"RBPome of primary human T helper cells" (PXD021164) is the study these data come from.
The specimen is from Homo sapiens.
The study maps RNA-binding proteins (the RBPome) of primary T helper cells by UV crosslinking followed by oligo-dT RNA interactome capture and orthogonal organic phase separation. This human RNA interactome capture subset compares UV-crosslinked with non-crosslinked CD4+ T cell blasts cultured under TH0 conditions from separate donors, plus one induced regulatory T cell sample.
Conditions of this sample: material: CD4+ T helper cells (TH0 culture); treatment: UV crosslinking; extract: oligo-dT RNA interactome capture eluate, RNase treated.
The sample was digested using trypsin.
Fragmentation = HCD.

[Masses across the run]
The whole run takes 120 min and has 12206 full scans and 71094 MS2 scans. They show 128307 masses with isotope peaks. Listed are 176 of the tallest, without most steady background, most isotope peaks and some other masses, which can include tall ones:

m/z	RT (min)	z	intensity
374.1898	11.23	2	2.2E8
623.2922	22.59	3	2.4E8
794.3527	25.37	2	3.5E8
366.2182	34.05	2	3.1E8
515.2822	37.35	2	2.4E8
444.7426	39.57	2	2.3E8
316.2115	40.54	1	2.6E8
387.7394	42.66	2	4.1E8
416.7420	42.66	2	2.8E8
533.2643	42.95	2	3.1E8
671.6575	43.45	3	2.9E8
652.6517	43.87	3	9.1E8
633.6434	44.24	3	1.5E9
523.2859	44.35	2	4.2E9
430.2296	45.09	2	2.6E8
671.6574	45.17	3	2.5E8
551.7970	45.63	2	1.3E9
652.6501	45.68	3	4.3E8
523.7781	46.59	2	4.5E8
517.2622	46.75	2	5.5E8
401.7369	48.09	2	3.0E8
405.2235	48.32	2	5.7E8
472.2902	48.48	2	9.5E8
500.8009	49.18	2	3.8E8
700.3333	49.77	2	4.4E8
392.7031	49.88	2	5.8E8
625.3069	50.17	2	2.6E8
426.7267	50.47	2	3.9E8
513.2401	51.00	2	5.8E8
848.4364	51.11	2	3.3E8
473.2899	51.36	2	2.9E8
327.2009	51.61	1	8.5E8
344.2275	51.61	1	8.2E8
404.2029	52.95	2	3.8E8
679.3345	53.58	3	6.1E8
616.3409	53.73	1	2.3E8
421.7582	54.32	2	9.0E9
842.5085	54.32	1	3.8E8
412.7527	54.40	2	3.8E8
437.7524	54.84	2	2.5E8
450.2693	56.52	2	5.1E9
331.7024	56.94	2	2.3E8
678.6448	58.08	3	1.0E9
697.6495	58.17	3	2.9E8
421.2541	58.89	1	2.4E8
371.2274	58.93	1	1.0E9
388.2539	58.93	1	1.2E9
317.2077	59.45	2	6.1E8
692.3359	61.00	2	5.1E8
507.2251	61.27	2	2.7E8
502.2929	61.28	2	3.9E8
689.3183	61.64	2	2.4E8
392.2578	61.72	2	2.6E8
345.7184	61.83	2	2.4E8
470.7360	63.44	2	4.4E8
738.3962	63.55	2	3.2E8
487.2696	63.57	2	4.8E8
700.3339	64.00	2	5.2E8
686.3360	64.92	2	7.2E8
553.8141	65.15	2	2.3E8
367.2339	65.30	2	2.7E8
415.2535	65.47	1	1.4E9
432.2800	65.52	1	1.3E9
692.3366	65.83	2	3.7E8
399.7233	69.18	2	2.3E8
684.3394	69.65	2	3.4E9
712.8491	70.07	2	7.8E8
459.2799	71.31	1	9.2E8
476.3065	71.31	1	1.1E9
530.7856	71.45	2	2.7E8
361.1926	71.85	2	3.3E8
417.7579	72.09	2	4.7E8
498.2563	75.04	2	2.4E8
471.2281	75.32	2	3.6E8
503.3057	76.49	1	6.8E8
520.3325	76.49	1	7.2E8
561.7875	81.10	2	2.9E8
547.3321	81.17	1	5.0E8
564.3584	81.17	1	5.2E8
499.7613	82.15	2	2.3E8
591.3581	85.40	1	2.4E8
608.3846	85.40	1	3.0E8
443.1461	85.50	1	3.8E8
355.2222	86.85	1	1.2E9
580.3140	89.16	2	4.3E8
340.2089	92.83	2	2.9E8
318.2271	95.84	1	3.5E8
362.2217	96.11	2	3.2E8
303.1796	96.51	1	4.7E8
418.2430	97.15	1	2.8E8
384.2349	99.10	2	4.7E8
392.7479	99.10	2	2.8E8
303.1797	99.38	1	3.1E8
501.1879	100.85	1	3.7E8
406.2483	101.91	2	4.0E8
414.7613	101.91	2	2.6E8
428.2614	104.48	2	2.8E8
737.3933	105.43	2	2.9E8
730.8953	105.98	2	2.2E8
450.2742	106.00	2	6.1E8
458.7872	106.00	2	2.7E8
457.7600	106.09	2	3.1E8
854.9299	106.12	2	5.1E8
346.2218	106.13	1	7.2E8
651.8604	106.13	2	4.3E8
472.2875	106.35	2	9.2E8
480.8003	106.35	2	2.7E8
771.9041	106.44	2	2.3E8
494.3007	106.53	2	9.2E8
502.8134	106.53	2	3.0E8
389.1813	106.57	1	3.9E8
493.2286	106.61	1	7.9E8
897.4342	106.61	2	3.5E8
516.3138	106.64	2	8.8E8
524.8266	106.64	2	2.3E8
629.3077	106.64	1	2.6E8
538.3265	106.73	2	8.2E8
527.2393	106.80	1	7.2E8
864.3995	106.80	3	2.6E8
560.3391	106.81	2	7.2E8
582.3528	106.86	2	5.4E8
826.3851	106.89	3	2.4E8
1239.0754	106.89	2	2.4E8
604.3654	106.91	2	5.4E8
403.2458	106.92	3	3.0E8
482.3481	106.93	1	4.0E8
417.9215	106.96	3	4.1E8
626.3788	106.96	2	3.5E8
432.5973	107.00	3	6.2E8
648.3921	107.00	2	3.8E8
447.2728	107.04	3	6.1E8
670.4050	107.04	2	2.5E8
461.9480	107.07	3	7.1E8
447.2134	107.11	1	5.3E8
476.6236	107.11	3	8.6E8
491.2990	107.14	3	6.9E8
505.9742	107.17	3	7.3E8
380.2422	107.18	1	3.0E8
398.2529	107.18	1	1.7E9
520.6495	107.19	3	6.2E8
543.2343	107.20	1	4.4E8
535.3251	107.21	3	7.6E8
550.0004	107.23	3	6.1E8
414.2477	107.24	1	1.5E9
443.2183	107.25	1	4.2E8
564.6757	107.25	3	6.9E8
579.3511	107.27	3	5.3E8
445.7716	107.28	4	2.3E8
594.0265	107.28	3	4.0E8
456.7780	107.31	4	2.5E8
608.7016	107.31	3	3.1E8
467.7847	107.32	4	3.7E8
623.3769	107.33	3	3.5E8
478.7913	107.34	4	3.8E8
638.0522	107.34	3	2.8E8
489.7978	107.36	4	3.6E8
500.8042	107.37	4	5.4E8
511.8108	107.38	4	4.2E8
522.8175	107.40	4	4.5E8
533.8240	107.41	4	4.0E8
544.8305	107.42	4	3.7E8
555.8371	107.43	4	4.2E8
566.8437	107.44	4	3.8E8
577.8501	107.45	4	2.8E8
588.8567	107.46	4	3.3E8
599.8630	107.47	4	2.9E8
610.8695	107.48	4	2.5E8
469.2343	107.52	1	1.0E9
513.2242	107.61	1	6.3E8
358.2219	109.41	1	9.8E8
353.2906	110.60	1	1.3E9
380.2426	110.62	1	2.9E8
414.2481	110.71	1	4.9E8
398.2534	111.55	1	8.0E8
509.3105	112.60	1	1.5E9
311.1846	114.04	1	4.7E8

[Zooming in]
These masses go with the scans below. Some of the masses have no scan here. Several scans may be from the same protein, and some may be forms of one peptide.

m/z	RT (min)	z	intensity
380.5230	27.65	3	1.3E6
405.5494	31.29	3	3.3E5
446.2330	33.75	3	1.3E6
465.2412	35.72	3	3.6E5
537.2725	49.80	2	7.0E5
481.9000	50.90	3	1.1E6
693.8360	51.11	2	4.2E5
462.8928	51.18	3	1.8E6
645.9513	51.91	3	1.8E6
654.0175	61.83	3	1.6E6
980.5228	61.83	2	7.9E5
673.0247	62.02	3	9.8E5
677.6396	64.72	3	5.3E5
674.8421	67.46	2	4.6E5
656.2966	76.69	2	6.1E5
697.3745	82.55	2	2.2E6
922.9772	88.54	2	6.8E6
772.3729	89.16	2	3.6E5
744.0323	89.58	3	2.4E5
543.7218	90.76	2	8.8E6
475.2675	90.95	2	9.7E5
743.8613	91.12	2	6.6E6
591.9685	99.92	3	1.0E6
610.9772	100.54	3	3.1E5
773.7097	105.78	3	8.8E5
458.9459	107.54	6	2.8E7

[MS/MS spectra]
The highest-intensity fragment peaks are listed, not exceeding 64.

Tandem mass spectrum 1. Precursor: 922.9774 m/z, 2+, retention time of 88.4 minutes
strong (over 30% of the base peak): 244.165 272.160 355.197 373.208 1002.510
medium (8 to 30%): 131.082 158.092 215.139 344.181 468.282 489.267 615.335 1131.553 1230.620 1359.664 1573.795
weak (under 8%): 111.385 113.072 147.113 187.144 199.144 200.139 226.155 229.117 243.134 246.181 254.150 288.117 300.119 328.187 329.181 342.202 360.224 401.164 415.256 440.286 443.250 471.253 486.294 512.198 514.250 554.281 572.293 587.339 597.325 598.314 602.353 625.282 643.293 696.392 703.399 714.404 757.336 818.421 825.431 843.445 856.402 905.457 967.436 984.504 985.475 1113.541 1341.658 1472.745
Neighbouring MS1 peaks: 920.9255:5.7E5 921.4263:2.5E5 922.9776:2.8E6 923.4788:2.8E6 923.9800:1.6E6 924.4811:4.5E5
What each peak is: 147.113 is y1 +K, 246.181 is y2 +V, 360.224 is y3 +N, 489.267 is y4 +E, 602.353 is y5 +I, 703.399 is y6 +T, 818.421 is y7 +D, 905.457 is y8 +S, 1002.510 is y9 +P, 1131.553 is y10 +E, 1230.620 is y11 +V, 1359.664 is y12 +E, 1472.745 is y13 +L, 1573.795 is y14 +T, 272.160 is b2 +[+57.0215]-TI, 373.208 is b3 +T, 486.294 is b4 +L, 615.335 is b5 +E, 714.404 is b6 +V, 843.445 is b7 +E, 471.253 is y4-H2O, 984.504 is y9-H2O, 985.475 is y9-NH3, 1113.541 is y10-H2O, 1341.658 is y12-H2O, 254.150 is b2-H2O, 355.197 is b3-H2O, 468.282 is b4-H2O, 597.325 is b5-H2O, 696.392 is b6-H2O, 825.431 is b7-H2O, 131.082 is a1, 244.165 is a2, 587.339 is a5, 187.144 is IT-CO internal, 215.139 is IT internal, 229.117 is EV internal, 243.134 is LE internal, 300.119 is PSD internal, 342.202 is LEV internal, 344.181 is TLE internal, 401.164 is PSDT internal, 443.250 is TLEV internal, 514.250 is PSDTI internal, 643.293 is PSDTIE internal
Peptide: [+57.0215]-TITLEVEPSDTIENVK - more likely than not, 70%

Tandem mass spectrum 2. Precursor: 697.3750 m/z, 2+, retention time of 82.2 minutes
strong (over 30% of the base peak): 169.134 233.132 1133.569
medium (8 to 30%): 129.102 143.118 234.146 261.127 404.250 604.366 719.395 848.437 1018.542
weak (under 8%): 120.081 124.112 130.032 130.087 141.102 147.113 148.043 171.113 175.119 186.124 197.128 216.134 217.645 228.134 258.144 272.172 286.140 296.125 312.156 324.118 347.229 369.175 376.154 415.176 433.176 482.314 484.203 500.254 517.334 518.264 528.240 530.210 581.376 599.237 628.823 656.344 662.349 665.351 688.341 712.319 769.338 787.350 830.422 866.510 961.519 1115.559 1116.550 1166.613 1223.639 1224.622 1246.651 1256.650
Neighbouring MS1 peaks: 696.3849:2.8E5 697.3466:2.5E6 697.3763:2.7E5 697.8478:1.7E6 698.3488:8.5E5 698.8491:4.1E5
What each peak is: 175.119 is y1 +R, 272.172 is y2 +P, 482.314 is y4 +PI, 581.376 is y5 +V, 866.510 is y8 +GID, 1166.613 is y11 +GNE, 1223.639 is y12 +G, 171.113 is b1 +[+57.0215]-I, 228.134 is b2 +G, 528.240 is b5 +GNE, 143.118 is a1
Peptide: [+57.0215]-IGGNEGIDVPIPR - less likely, 25%; IGGNE[+57.0215]GIDVPIPR - less likely, 15%
These differ only in where the modification sits.

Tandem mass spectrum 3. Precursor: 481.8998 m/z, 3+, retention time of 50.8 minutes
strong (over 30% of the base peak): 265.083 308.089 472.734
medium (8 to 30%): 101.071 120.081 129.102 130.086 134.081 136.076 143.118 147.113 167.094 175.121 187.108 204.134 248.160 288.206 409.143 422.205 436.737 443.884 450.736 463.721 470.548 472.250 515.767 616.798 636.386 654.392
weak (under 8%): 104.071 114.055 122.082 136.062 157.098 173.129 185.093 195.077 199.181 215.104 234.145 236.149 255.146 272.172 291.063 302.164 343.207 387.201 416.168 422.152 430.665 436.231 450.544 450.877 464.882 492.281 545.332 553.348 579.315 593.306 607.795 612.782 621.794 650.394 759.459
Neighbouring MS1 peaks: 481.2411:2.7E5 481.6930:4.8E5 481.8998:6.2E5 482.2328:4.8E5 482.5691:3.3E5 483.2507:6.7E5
What each peak is: 147.113 is y1 +K, 248.160 is y2 +T, 492.281 is y4 +PF, 579.315 is y5 +S, 387.201 is y6 2+ +H[+57.0215], 436.737 is y7 2+ +V, 472.250 is y8 2+ +A, 515.767 is y9 2+ +S, 616.798 is y11 2+ +SD, 443.884 is y12 3+ +P, 129.102 is y1-H2O, 130.086 is y1-NH3, 607.795 is y11-H2O 2+, 195.077 is b2-NH3, 120.081 is imm F
Peptide: NPSDSAVH[+57.0215]SPFTK - highly likely, 90%

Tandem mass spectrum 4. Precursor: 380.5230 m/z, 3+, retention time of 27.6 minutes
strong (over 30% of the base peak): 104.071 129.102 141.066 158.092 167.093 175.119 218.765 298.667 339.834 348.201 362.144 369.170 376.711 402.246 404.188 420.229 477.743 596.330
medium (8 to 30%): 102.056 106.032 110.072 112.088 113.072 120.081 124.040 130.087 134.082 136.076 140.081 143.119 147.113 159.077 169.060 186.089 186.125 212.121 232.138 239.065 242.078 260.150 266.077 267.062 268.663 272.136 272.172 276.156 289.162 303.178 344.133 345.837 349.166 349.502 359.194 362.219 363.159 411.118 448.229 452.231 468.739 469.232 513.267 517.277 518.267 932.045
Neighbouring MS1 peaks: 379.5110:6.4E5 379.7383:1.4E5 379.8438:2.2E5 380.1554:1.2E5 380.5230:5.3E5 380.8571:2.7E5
What each peak is: 175.119 is y1 +R, 289.162 is y2 +N, 402.246 is y3 +L, 596.330 is y4 +H[+57.0215], 298.667 is y4 2+, 348.201 is y5 2+ +V, 376.711 is y6 2+ +G, 420.229 is y7 2+ +S, 477.743 is y8 2+ +D, 186.089 is b2 +NA, 272.136 is y2-NH3, 468.739 is y8-H2O 2+, 469.232 is y8-NH3 2+, 169.060 is b2-NH3, 158.092 is a2, 110.072 is imm H, 112.088 is imm R-NH3
Peptide: NADSGVH[+57.0215]LNR - highly likely, 90%

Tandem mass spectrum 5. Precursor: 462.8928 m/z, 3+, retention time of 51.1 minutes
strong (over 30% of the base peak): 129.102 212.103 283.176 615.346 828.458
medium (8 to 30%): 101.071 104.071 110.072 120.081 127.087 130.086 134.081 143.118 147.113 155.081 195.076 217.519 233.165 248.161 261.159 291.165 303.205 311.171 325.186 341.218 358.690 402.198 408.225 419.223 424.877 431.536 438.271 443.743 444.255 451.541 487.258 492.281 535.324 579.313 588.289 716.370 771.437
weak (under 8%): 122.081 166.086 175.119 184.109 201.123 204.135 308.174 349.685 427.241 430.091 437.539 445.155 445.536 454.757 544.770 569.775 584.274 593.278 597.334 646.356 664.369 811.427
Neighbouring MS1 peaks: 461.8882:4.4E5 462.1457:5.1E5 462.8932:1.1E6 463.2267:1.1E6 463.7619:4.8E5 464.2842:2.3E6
Compared with scan 3, the neutral mass is about 57.02 Da lighter. Recurring here: scan 3's y1, y2, y4 and y5. Moved by the same mass, divided by the ion's charge: scan 3's y6 2+ to 358.690, y7 2+ to 408.225, y8 2+ to 443.743, y9 2+ to 487.258, y11 2+ to 588.289.
What each peak is: 147.113 is y1 +K, 248.161 is y2 +T, 492.281 is y4 +PF, 579.313 is y5 +S, 716.370 is y6 +H, 358.690 is y6 2+, 408.225 is y7 2+ +V, 443.743 is y8 2+ +A, 487.258 is y9 2+ +S, 544.770 is y10 2+ +D, 588.289 is y11 2+ +S, 424.877 is y12 3+ +P, 212.103 is b2 +NP, 129.102 is y1-H2O, 130.086 is y1-NH3, 349.685 is y6-H2O 2+, 195.076 is b2-NH3, 184.109 is a2, 308.174 is AVH internal, 110.072 is imm H, 120.081 is imm F
Peptide: NPSDSAVHSPFTK - almost certain, 99%

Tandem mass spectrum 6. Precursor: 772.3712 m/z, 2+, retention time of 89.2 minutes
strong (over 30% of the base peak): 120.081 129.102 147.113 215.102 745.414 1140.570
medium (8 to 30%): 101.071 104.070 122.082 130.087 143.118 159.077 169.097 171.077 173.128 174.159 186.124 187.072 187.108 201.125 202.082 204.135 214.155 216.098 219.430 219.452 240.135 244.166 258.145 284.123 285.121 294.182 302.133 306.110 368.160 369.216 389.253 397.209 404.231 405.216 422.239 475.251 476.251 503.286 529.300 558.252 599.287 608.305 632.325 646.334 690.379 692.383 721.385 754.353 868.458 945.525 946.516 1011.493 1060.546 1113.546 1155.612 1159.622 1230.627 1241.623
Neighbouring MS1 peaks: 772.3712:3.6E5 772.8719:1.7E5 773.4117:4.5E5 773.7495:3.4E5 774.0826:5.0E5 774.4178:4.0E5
What each peak is: 147.113 is y1 +K, 294.182 is y2 +F, 422.239 is y3 +Q, 608.305 is y4 +E[+57.0215], 721.385 is y5 +L, 868.458 is y6 +F, 1140.570 is y9 +GSQ, 1241.623 is y10 +T, 202.082 is b3 +GGS, 129.102 is y1-H2O, 130.087 is y1-NH3, 404.231 is y3-H2O, 405.216 is y3-NH3, 285.121 is b4-H2O, 476.251 is SQFL internal, 101.071 is imm Q, 120.081 is imm F
Peptide: GGSTTGSQFLE[+57.0215]QFK - highly likely, 90%

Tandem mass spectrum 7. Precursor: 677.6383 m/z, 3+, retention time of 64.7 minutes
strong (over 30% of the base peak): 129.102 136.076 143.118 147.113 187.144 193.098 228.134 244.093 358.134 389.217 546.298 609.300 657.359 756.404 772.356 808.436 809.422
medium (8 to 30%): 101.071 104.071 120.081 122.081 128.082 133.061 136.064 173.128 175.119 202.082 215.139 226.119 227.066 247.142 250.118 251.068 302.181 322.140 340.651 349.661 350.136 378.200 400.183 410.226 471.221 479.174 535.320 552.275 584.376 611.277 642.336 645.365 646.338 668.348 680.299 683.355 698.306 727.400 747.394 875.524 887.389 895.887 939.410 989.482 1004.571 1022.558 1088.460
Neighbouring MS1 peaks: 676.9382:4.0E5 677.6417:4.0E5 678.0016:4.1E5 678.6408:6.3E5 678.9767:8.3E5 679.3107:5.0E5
What each peak is: 147.113 is y1 +K, 389.217 is y4 +GGQ, 552.275 is y5 +Y, 609.300 is y6 +G, 772.356 is y7 +Y, 887.389 is y8 +D, 1088.460 is y10 +SN, 228.134 is b2 +[+57.0215]-IG, 400.183 is b4 +GD, 471.221 is b5 +A, 129.102 is y1-H2O, 611.277 is b7-H2O, 698.306 is b8-H2O, 143.118 is a1, 244.093 is GDA internal, 101.071 is imm Q, 136.076 is imm Y
Peptide: [+57.0215]-IGGDAGTSLNSNDYGYGGQK - more likely than not, 65%

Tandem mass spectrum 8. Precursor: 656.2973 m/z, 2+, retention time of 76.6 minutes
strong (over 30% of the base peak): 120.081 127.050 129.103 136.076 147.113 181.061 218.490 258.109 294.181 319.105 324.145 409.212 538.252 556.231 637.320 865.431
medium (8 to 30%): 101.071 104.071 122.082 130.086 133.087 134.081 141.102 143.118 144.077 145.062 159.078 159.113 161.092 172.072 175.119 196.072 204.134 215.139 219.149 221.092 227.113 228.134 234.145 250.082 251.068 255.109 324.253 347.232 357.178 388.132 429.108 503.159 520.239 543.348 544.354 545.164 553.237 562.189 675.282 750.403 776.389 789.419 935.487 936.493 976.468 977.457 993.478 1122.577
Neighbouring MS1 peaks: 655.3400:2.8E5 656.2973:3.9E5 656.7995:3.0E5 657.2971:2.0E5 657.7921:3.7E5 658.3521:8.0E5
What each peak is: 147.113 is y1 +K, 294.181 is y2 +F, 409.212 is y3 +D, 538.252 is y4 +E, 637.320 is y5 +V, 750.403 is y6 +L, 865.431 is y7 +D, 993.478 is y8 +Q, 172.072 is b1 +[+57.0215]-N, 319.105 is b2 +M[+15.9949], 562.189 is b4 +QD, 675.282 is b5 +L, 129.103 is y1-H2O, 130.086 is y1-NH3, 520.239 is y4-H2O, 976.468 is y8-NH3, 255.109 is b2-CH4SO, 545.164 is b4-NH3, 144.077 is a1, 357.178 is QDL internal, 101.071 is imm Q, 120.081 is imm F
Peptide: [+57.0215]-NM[+15.9949]QDLVEDFK - highly likely, 90%

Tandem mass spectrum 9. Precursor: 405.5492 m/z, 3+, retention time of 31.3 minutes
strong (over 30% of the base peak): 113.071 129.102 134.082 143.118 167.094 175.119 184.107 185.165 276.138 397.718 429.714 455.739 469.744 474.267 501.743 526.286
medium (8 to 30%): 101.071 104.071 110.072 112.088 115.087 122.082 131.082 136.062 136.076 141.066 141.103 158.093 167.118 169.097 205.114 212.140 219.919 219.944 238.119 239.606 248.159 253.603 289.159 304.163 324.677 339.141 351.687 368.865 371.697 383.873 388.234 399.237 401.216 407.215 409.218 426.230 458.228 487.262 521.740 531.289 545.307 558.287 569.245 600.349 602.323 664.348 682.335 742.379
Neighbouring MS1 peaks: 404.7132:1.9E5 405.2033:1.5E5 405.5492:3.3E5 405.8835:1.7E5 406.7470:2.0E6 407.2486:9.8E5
What each peak is: 175.119 is y1 +R, 276.138 is y4 2+ +M[+15.9949]QT, 664.348 is y5 +L, 429.714 is y6 2+ +H[+57.0215], 458.228 is y7 2+ +G, 501.743 is y8 2+ +S, 558.287 is y9 2+ +L, 158.093 is y1-NH3, 487.262 is y4-CH4SO, 600.349 is y5-CH4SO, 397.718 is y6-CH4SO 2+, 426.230 is y7-CH4SO 2+, 469.744 is y8-CH4SO 2+, 526.286 is y9-CH4SO 2+, 185.165 is a2, 101.071 is imm Q, 110.072 is imm H, 112.088 is imm R-NH3
Peptide: VLSGH[+57.0215]LM[+15.9949]QTR - highly likely, 90%

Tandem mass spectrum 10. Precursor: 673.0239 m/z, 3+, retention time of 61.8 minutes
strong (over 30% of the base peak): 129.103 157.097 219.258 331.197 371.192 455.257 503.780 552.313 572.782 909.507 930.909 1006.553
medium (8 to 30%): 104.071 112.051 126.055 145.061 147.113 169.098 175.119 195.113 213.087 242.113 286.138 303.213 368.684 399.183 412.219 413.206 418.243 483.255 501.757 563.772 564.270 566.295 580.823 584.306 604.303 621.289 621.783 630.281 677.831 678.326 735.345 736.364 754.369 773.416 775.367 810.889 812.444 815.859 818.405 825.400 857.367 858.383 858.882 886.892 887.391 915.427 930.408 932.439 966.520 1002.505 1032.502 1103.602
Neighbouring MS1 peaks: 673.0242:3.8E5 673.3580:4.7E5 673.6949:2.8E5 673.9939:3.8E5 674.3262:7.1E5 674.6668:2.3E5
What each peak is: 147.113 is y1 +K, 331.197 is y3 +PS, 812.444 is y8, 909.507 is y9 +P, 455.257 is y9 2+, 1006.553 is y10 +P, 503.780 is y10 2+, 1103.602 is y11 +P, 552.313 is y11 2+, 145.061 is b1 +[+57.0215]-S, 242.113 is b2 +P, 412.219 is b4 +AV, 483.255 is b5 +A, 584.306 is b6 +T, 129.103 is y1-H2O, 157.097 is y3-H2O 2+, 566.295 is b6-H2O, 754.369 is b8-H2O, 825.400 is b9-H2O
Peptide: [+57.0215]-SPAVATSTAAPPPPSSPLPSK - more likely than not, 80%

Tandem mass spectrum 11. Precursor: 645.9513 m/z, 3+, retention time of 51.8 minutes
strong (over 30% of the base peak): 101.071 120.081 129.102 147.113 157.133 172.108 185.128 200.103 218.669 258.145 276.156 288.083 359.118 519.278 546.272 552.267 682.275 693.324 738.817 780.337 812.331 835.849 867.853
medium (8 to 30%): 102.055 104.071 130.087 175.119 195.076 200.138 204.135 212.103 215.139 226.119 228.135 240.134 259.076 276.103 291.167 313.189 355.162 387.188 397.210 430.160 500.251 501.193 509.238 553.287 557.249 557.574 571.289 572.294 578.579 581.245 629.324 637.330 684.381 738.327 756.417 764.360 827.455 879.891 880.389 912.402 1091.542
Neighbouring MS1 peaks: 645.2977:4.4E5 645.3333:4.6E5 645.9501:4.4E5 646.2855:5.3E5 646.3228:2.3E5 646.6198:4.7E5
What each peak is: 147.113 is y1 +K, 276.156 is y2 +E, 552.267 is y4 +FE, 738.327 is y6 +AD, 581.245 is y9 2+ +H[+57.0215]ND, 682.275 is y11 2+ +SD, 738.817 is y12 2+ +I, 812.331 is y13 2+ +M[+15.9949], 185.128 is b2 +LA, 313.189 is b3 +Q, 129.102 is y1-H2O, 130.087 is y1-NH3, 258.145 is y2-H2O, 387.188 is y3-H2O, 780.337 is y13-CH4SO 2+, 867.853 is y14-NH3 2+, 157.133 is a2, 101.071 is imm Q, 102.055 is imm E, 120.081 is imm F
Peptide: LAQM[+15.9949]ISDH[+57.0215]NDADFEEK - about even, 60%; LAQM[+15.9949]ISDHND[+57.0215]ADFEEK - less likely, 15%
These differ only in where the modification sits.

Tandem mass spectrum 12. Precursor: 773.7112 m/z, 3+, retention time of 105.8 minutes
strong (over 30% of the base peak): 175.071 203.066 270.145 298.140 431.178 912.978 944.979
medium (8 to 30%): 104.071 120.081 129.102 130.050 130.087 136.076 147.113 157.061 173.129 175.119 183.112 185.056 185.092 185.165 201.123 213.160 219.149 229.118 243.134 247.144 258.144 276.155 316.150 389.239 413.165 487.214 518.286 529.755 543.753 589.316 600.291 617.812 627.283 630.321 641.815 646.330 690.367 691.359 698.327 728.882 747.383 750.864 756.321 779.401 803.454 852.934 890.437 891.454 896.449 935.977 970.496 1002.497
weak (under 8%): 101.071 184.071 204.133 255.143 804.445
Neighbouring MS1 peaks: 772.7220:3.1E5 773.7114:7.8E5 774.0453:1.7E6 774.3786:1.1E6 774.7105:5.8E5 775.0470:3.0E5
What each peak is: 147.113 is y1 +K, 276.155 is y2 +E, 389.239 is y3 +I, 518.286 is y4 +E, 589.316 is y5 +A, 690.367 is y6 +T, 803.454 is y7 +L, 728.882 is y12 2+, 779.401 is y13 2+ +T, 852.934 is y14 2+ +F, 896.449 is y15 2+ +S, 944.979 is y16 2+ +P, 1002.497 is y17 2+ +D, 203.066 is b2 +DS, 316.150 is b3 +L, 431.178 is b4 +D, 129.102 is y1-H2O, 130.087 is y1-NH3, 258.144 is y2-H2O, 912.978 is y16-CH4SO 2+, 935.977 is y16-H2O 2+, 970.496 is y17-CH4SO 2+, 185.056 is b2-H2O, 298.140 is b3-H2O, 413.165 is b4-H2O, 175.071 is a2, 173.129 is SL-CO internal, 183.112 is SL-H2O internal, 185.092 is PS internal, 201.123 is SL internal, 229.118 is LD internal, 243.134 is EI internal, 698.327 is PSFTH[+57.0215]A internal, 101.071 is imm Q, 120.081 is imm F
Peptide: DSLDPSFTH[+57.0215]AM[+15.9949]QLLTAEIEK - more likely than not, 70%

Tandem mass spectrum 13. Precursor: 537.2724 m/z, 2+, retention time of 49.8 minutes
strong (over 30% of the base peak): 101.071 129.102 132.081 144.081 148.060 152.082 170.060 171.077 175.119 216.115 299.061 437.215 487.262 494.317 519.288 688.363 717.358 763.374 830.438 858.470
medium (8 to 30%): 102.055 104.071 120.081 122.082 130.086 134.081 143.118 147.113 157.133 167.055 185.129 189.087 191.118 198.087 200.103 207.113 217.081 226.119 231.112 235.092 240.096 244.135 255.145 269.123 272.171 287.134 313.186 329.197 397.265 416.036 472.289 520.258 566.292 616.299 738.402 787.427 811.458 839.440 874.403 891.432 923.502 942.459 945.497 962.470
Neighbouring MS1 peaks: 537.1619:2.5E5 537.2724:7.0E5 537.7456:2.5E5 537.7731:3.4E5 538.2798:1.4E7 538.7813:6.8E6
What each peak is: 148.060 is y1 +E, 235.092 is y2 +S, 717.358 is y6, 830.438 is y7 +I, 738.402 is b5, 839.440 is b6 +T, 217.081 is y2-H2O, 216.115 is a1, 329.197 is a2, 811.458 is a6, 101.071 is imm Q, 102.055 is imm E
Peptide: [+57.0215]-WIRPQTSE - about even, 40%

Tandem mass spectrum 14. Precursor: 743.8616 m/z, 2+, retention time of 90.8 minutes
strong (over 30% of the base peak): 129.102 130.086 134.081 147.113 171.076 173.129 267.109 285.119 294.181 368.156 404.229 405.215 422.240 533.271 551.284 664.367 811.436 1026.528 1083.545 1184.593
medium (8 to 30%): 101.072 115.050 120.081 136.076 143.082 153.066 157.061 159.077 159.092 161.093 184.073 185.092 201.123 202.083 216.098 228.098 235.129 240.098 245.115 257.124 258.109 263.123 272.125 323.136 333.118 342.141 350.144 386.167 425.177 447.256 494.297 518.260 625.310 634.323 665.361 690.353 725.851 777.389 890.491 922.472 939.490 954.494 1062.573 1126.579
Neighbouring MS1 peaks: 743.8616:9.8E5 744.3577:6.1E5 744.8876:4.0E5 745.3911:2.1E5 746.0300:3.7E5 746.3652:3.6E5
Against scan 6, the neutral mass is about 57.02 Da lighter. Shared peaks include that scan's b3, y1, y2 and y3. Moved by the same mass: scan 6's y4 to 551.284, y5 to 664.367, y6 to 811.436, y9 to 1083.545, y10 to 1184.593.
What each peak is: 147.113 is y1 +K, 294.181 is y2 +F, 422.240 is y3 +Q, 551.284 is y4 +E, 664.367 is y5 +L, 811.436 is y6 +F, 939.490 is y7 +Q, 1026.528 is y8 +S, 1083.545 is y9 +G, 1184.593 is y10 +T, 115.050 is b2 +GG, 202.083 is b3 +S, 129.102 is y1-H2O, 130.086 is y1-NH3, 404.229 is y3-H2O, 405.215 is y3-NH3, 533.271 is y4-H2O, 922.472 is y7-NH3, 634.323 is y11-H2O 2+, 184.073 is b3-H2O, 285.119 is b4-H2O, 386.167 is b5-H2O, 159.077 is TG internal, 216.098 is SQ internal, 240.098 is EQ-H2O internal, 258.109 is EQ internal, 518.260 is QFLE internal, 101.072 is imm Q, 120.081 is imm F
Peptide: GGSTTGSQFLEQFK - almost certain, 99%

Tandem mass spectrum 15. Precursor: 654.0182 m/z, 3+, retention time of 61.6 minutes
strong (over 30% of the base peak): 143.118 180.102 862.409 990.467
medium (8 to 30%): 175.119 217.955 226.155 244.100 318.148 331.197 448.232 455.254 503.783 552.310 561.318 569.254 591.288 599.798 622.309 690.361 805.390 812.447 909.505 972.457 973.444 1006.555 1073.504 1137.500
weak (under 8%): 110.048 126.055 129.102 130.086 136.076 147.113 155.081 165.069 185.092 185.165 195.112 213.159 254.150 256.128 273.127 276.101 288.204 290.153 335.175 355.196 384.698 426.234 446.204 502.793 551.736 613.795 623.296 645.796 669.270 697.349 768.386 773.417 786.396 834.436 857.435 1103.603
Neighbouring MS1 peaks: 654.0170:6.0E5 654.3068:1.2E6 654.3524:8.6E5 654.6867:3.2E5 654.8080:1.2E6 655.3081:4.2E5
What each peak is: 147.113 is y1 +K, 331.197 is y3 +PS, 812.447 is y8, 909.505 is y9 +P, 455.254 is y9 2+, 1006.555 is y10 +P, 503.783 is y10 2+, 1103.603 is y11 +P, 552.310 is y11 2+, 185.092 is b2 +SP, 256.128 is b3 +A, 355.196 is b4 +V, 426.234 is b5 +A, 786.396 is b9, 857.435 is b10 +A, 129.102 is y1-H2O, 130.086 is y1-NH3, 697.349 is b8-H2O, 768.386 is b9-H2O
Peptide: SPAVATSTAAPPPPSSPLPSK - almost certain, 99%

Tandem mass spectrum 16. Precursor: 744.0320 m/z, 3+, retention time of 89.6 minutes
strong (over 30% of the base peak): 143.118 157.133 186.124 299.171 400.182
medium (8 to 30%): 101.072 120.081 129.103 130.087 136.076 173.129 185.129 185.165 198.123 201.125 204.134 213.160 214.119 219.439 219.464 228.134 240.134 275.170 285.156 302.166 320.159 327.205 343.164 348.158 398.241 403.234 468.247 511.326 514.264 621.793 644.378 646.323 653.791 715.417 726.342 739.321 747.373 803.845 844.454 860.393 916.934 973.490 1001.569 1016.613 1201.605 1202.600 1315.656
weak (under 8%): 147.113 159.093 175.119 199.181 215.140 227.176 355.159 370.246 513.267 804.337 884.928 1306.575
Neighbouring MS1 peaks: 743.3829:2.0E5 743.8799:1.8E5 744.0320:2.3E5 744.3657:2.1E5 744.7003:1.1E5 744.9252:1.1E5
What each peak is: 147.113 is y1 +K, 204.134 is y2 +G, 1306.575 is y11, 653.791 is y11 2+, 739.321 is y13 2+ +GN, 803.845 is y14 2+ +E, 860.393 is y15 2+ +L, 916.934 is y16 2+ +L, 185.129 is b2 +AI, 299.171 is b3 +N, 398.241 is b4 +V, 511.326 is b5 +L, 129.103 is y1-H2O, 130.087 is y1-NH3, 186.124 is y2-H2O, 621.793 is y11-CH4SO 2+, 884.928 is y16-CH4SO 2+, 157.133 is a2, 370.246 is a4, 327.205 is INV internal, 159.093 is imm W
Peptide: AINVLLEGNPDTHSW[+3.9949]EM[+15.9949]VGK - less likely, 35%

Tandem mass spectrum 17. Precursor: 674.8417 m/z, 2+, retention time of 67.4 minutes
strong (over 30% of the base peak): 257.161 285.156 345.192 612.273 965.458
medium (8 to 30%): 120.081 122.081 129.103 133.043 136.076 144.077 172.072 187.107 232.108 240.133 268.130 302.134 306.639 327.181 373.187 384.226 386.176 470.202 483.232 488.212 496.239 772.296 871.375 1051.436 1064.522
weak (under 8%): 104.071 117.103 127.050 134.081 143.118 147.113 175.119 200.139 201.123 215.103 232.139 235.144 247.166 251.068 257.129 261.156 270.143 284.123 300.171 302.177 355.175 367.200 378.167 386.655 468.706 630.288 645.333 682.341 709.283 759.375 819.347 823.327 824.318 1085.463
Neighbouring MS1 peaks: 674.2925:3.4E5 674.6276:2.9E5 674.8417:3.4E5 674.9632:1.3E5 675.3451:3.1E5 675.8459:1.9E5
What each peak is: 147.113 is y1 +K, 496.239 is y4 +YGE, 682.341 is y6 +SV, 965.458 is y9 +PGE, 483.232 is y9 2+, 1064.522 is y10 +V, 172.072 is b1 +[+57.0215]-N, 285.156 is b2 +L, 384.226 is b3 +V, 129.103 is y1-H2O, 268.130 is b2-NH3, 367.200 is b3-NH3, 144.077 is a1, 257.161 is a2, 187.107 is SV internal, 284.123 is PGE internal, 136.076 is imm Y
Peptide: [+57.0215]-NLVPGESVYGEK - more likely than not, 80%

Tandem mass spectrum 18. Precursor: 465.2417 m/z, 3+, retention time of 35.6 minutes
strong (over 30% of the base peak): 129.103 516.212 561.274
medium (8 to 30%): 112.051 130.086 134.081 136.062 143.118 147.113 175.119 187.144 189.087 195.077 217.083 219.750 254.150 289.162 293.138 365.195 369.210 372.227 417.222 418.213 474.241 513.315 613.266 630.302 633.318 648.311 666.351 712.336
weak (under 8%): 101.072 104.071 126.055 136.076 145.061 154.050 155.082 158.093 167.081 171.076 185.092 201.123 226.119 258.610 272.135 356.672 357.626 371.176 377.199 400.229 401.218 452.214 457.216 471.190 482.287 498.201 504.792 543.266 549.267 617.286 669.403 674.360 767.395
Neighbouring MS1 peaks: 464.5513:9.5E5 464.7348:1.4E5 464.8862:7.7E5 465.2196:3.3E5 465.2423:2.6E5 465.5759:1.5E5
What each peak is: 147.113 is y1 +K, 372.227 is y3 +PQ, 633.318 is y6 +SSS, 417.222 is y8 2+ +SI, 377.199 is b2 +[+57.0215]-RY, 474.241 is b3 +P, 561.274 is b4 +S, 648.311 is b5 +S, 129.103 is y1-H2O, 130.086 is y1-NH3, 365.195 is y7-NH3 2+, 457.216 is b3-NH3, 543.266 is b4-H2O, 272.135 is b4-H2O 2+, 630.302 is b5-H2O, 101.072 is imm Q, 136.076 is imm Y
Peptide: [+57.0215]-RYPSSISSSPQK - more likely than not, 75%

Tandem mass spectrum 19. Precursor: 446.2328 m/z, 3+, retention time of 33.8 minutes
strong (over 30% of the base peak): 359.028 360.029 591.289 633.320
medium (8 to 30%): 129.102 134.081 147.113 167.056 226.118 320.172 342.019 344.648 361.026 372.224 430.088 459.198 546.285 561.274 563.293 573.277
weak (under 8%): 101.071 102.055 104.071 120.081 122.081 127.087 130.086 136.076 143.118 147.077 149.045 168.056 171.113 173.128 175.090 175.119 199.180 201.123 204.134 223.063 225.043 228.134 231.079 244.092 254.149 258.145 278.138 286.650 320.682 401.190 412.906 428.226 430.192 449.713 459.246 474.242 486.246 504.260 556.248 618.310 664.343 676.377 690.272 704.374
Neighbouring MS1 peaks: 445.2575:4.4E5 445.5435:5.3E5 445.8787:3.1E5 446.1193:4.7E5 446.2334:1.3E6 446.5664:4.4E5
What each peak is: 147.113 is y1 +K, 372.224 is y3 +PQ, 546.285 is y5 +SS, 633.320 is y6 +S, 320.172 is b2 +RY, 504.260 is b4 +PS, 591.289 is b5 +S, 704.374 is b6 +I, 129.102 is y1-H2O, 130.086 is y1-NH3, 258.145 is y2-NH3, 486.246 is b4-H2O, 573.277 is b5-H2O, 563.293 is a5, 676.377 is a6, 101.071 is imm Q, 136.076 is imm Y
Peptide: RYPSSISSSPQK - almost certain, 99%

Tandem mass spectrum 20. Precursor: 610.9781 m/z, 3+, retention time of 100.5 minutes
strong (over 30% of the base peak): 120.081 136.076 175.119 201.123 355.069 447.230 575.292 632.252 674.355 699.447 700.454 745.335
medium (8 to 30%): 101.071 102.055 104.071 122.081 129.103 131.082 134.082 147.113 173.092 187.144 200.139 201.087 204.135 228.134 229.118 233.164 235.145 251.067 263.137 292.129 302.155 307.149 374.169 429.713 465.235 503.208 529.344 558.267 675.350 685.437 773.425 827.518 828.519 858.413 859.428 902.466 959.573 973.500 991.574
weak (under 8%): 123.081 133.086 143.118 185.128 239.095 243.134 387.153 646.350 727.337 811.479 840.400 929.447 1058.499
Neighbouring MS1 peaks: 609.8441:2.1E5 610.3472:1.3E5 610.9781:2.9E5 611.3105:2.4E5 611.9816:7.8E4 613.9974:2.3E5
What each peak is: 175.119 is y1 +R, 447.230 is y4 +GQS, 575.292 is y5 +Q, 674.355 is y6 +V, 773.425 is y7 +V, 902.466 is y8 +E, 973.500 is y9 +A, 374.169 is b3 +[+57.0215]-TSQ, 503.208 is b4 +E, 632.252 is b5 +E, 745.335 is b6 +L, 858.413 is b7 +L, 929.447 is b8 +A, 1058.499 is b9 +E, 558.267 is y5-NH3, 840.400 is b7-H2O, 131.082 is a1, 387.153 is QEE internal, 101.071 is imm Q, 102.055 is imm E
Peptide: [+57.0215]-TSQEELLAEVVQGQSR - less likely, 35%; TSQE[+57.0215]ELLAEVVQGQSR - less likely, 20%
These differ only in where the modification sits.

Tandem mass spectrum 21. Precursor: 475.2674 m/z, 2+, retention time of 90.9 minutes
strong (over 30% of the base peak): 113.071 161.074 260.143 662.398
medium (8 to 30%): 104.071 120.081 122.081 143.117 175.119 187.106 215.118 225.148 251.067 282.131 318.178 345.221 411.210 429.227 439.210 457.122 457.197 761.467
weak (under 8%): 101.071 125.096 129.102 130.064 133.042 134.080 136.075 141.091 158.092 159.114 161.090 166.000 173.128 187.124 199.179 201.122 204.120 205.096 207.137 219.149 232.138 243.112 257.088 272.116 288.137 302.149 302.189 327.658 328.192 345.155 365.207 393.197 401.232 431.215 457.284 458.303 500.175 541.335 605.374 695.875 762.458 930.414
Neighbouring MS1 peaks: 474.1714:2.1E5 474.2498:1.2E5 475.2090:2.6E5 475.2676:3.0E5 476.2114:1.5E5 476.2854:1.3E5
What each peak is: 175.119 is y1 +R, 232.138 is y2 +G, 345.221 is y3 +I, 458.303 is y4 +I, 605.374 is y5 +F, 662.398 is y6 +G, 761.467 is y7 +V, 288.137 is b3 +GMV, 345.155 is b4 +G, 158.092 is y1-NH3, 215.118 is y2-NH3, 328.192 is y3-NH3, 161.074 is a2, 260.143 is a3, 205.096 is GF internal, 318.178 is GFI internal, 120.081 is imm F
Peptide: GMVGFIIGR - almost certain, 99%

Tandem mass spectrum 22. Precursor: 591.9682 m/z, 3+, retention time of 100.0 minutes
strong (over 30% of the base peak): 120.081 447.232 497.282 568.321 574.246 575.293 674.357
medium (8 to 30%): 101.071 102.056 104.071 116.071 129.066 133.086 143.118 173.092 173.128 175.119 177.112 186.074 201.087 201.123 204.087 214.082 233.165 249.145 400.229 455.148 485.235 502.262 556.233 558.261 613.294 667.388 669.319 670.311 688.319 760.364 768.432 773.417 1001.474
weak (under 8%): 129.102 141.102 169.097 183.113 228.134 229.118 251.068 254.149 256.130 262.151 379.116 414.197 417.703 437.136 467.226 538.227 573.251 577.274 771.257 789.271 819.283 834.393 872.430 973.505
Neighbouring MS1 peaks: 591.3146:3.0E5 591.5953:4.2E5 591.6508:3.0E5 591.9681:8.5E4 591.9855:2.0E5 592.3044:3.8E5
What each peak is: 175.119 is y1 +R, 262.151 is y2 +S, 447.232 is y4 +GQ, 575.293 is y5 +Q, 674.357 is y6 +V, 773.417 is y7 +V, 973.505 is y9 +AE, 688.319 is b6, 872.430 is b8 +LA, 1001.474 is b9 +E, 558.261 is y5-NH3, 670.311 is b6-H2O, 101.071 is imm Q, 102.056 is imm E
Peptide: TSQEELLAEVVQGQSR - almost certain, 99%

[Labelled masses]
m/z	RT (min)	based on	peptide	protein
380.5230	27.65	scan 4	NADSGVH[+57.0215]LNR	ZC3H14
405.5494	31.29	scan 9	VLSGH[+57.0215]LM[+15.9949]QTR	ZC3H14
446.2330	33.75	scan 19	RYPSSISSSPQK	UBAP2L
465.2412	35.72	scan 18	[+57.0215]-RYPSSISSSPQK (uncertain)	UBAP2L, if the peptide is right
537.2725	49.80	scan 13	[+57.0215]-WIRPQTSE (only a guess)	ZC3H14, if the peptide is right
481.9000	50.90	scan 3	NPSDSAVH[+57.0215]SPFTK	UBAP2L
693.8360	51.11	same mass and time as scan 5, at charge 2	NPSDSAVHSPFTK	UBAP2L
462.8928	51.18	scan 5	NPSDSAVHSPFTK	UBAP2L
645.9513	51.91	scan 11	LAQM[+15.9949]ISDH[+57.0215]NDADFEEK (uncertain)	UBAP2L, if the peptide is right
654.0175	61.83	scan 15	SPAVATSTAAPPPPSSPLPSK	UBAP2L
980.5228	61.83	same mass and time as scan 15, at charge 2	SPAVATSTAAPPPPSSPLPSK	UBAP2L
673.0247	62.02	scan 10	[+57.0215]-SPAVATSTAAPPPPSSPLPSK (uncertain)	UBAP2L, if the peptide is right
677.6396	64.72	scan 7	[+57.0215]-IGGDAGTSLNSNDYGYGGQK (uncertain)	FUBP1, if the peptide is right
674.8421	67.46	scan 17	[+57.0215]-NLVPGESVYGEK (uncertain)	FBL, if the peptide is right
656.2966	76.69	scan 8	[+57.0215]-NM[+15.9949]QDLVEDFK	KRT5 (or a close relative), a contaminant
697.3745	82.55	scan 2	[+57.0215]-IGGNEGIDVPIPR (only a guess)	FUBP1, if the peptide is right
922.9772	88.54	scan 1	[+57.0215]-TITLEVEPSDTIENVK (uncertain)	UBA52 (or a close relative), if the peptide is right
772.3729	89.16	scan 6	GGSTTGSQFLE[+57.0215]QFK	UBAP2L
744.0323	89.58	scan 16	AINVLLEGNPDTHSW[+3.9949]EM[+15.9949]VGK (only a guess)	UBAP2L, if the peptide is right
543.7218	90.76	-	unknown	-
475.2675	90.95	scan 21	GMVGFIIGR	FUBP1
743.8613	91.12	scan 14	GGSTTGSQFLEQFK	UBAP2L
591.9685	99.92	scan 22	TSQEELLAEVVQGQSR	ZC3H14
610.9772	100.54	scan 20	[+57.0215]-TSQEELLAEVVQGQSR (only a guess)	ZC3H14, if the peptide is right
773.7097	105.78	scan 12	DSLDPSFTH[+57.0215]AM[+15.9949]QLLTAEIEK (uncertain)	KHDRBS1, if the peptide is right
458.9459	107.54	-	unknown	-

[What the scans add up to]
- Scans 3, 5, 6, 14, 15 and 19: 4 peptides of Ubiquitin-associated protein 2-like (UBAP2L, Q14157). These scans cover residues 354-367, 408-420, 439-459 and 601-612 of its 1087 residues. Scans 10, 11, 16 and 18 may belong here too.
- Scans 4, 9 and 22: 3 peptides of Zinc finger CCCH domain-containing protein 14 (ZC3H14, Q6PJT7). These scans cover residues 222-231, 389-404 and 496-505 of its 736 residues. Scans 13 and 20 may belong here too.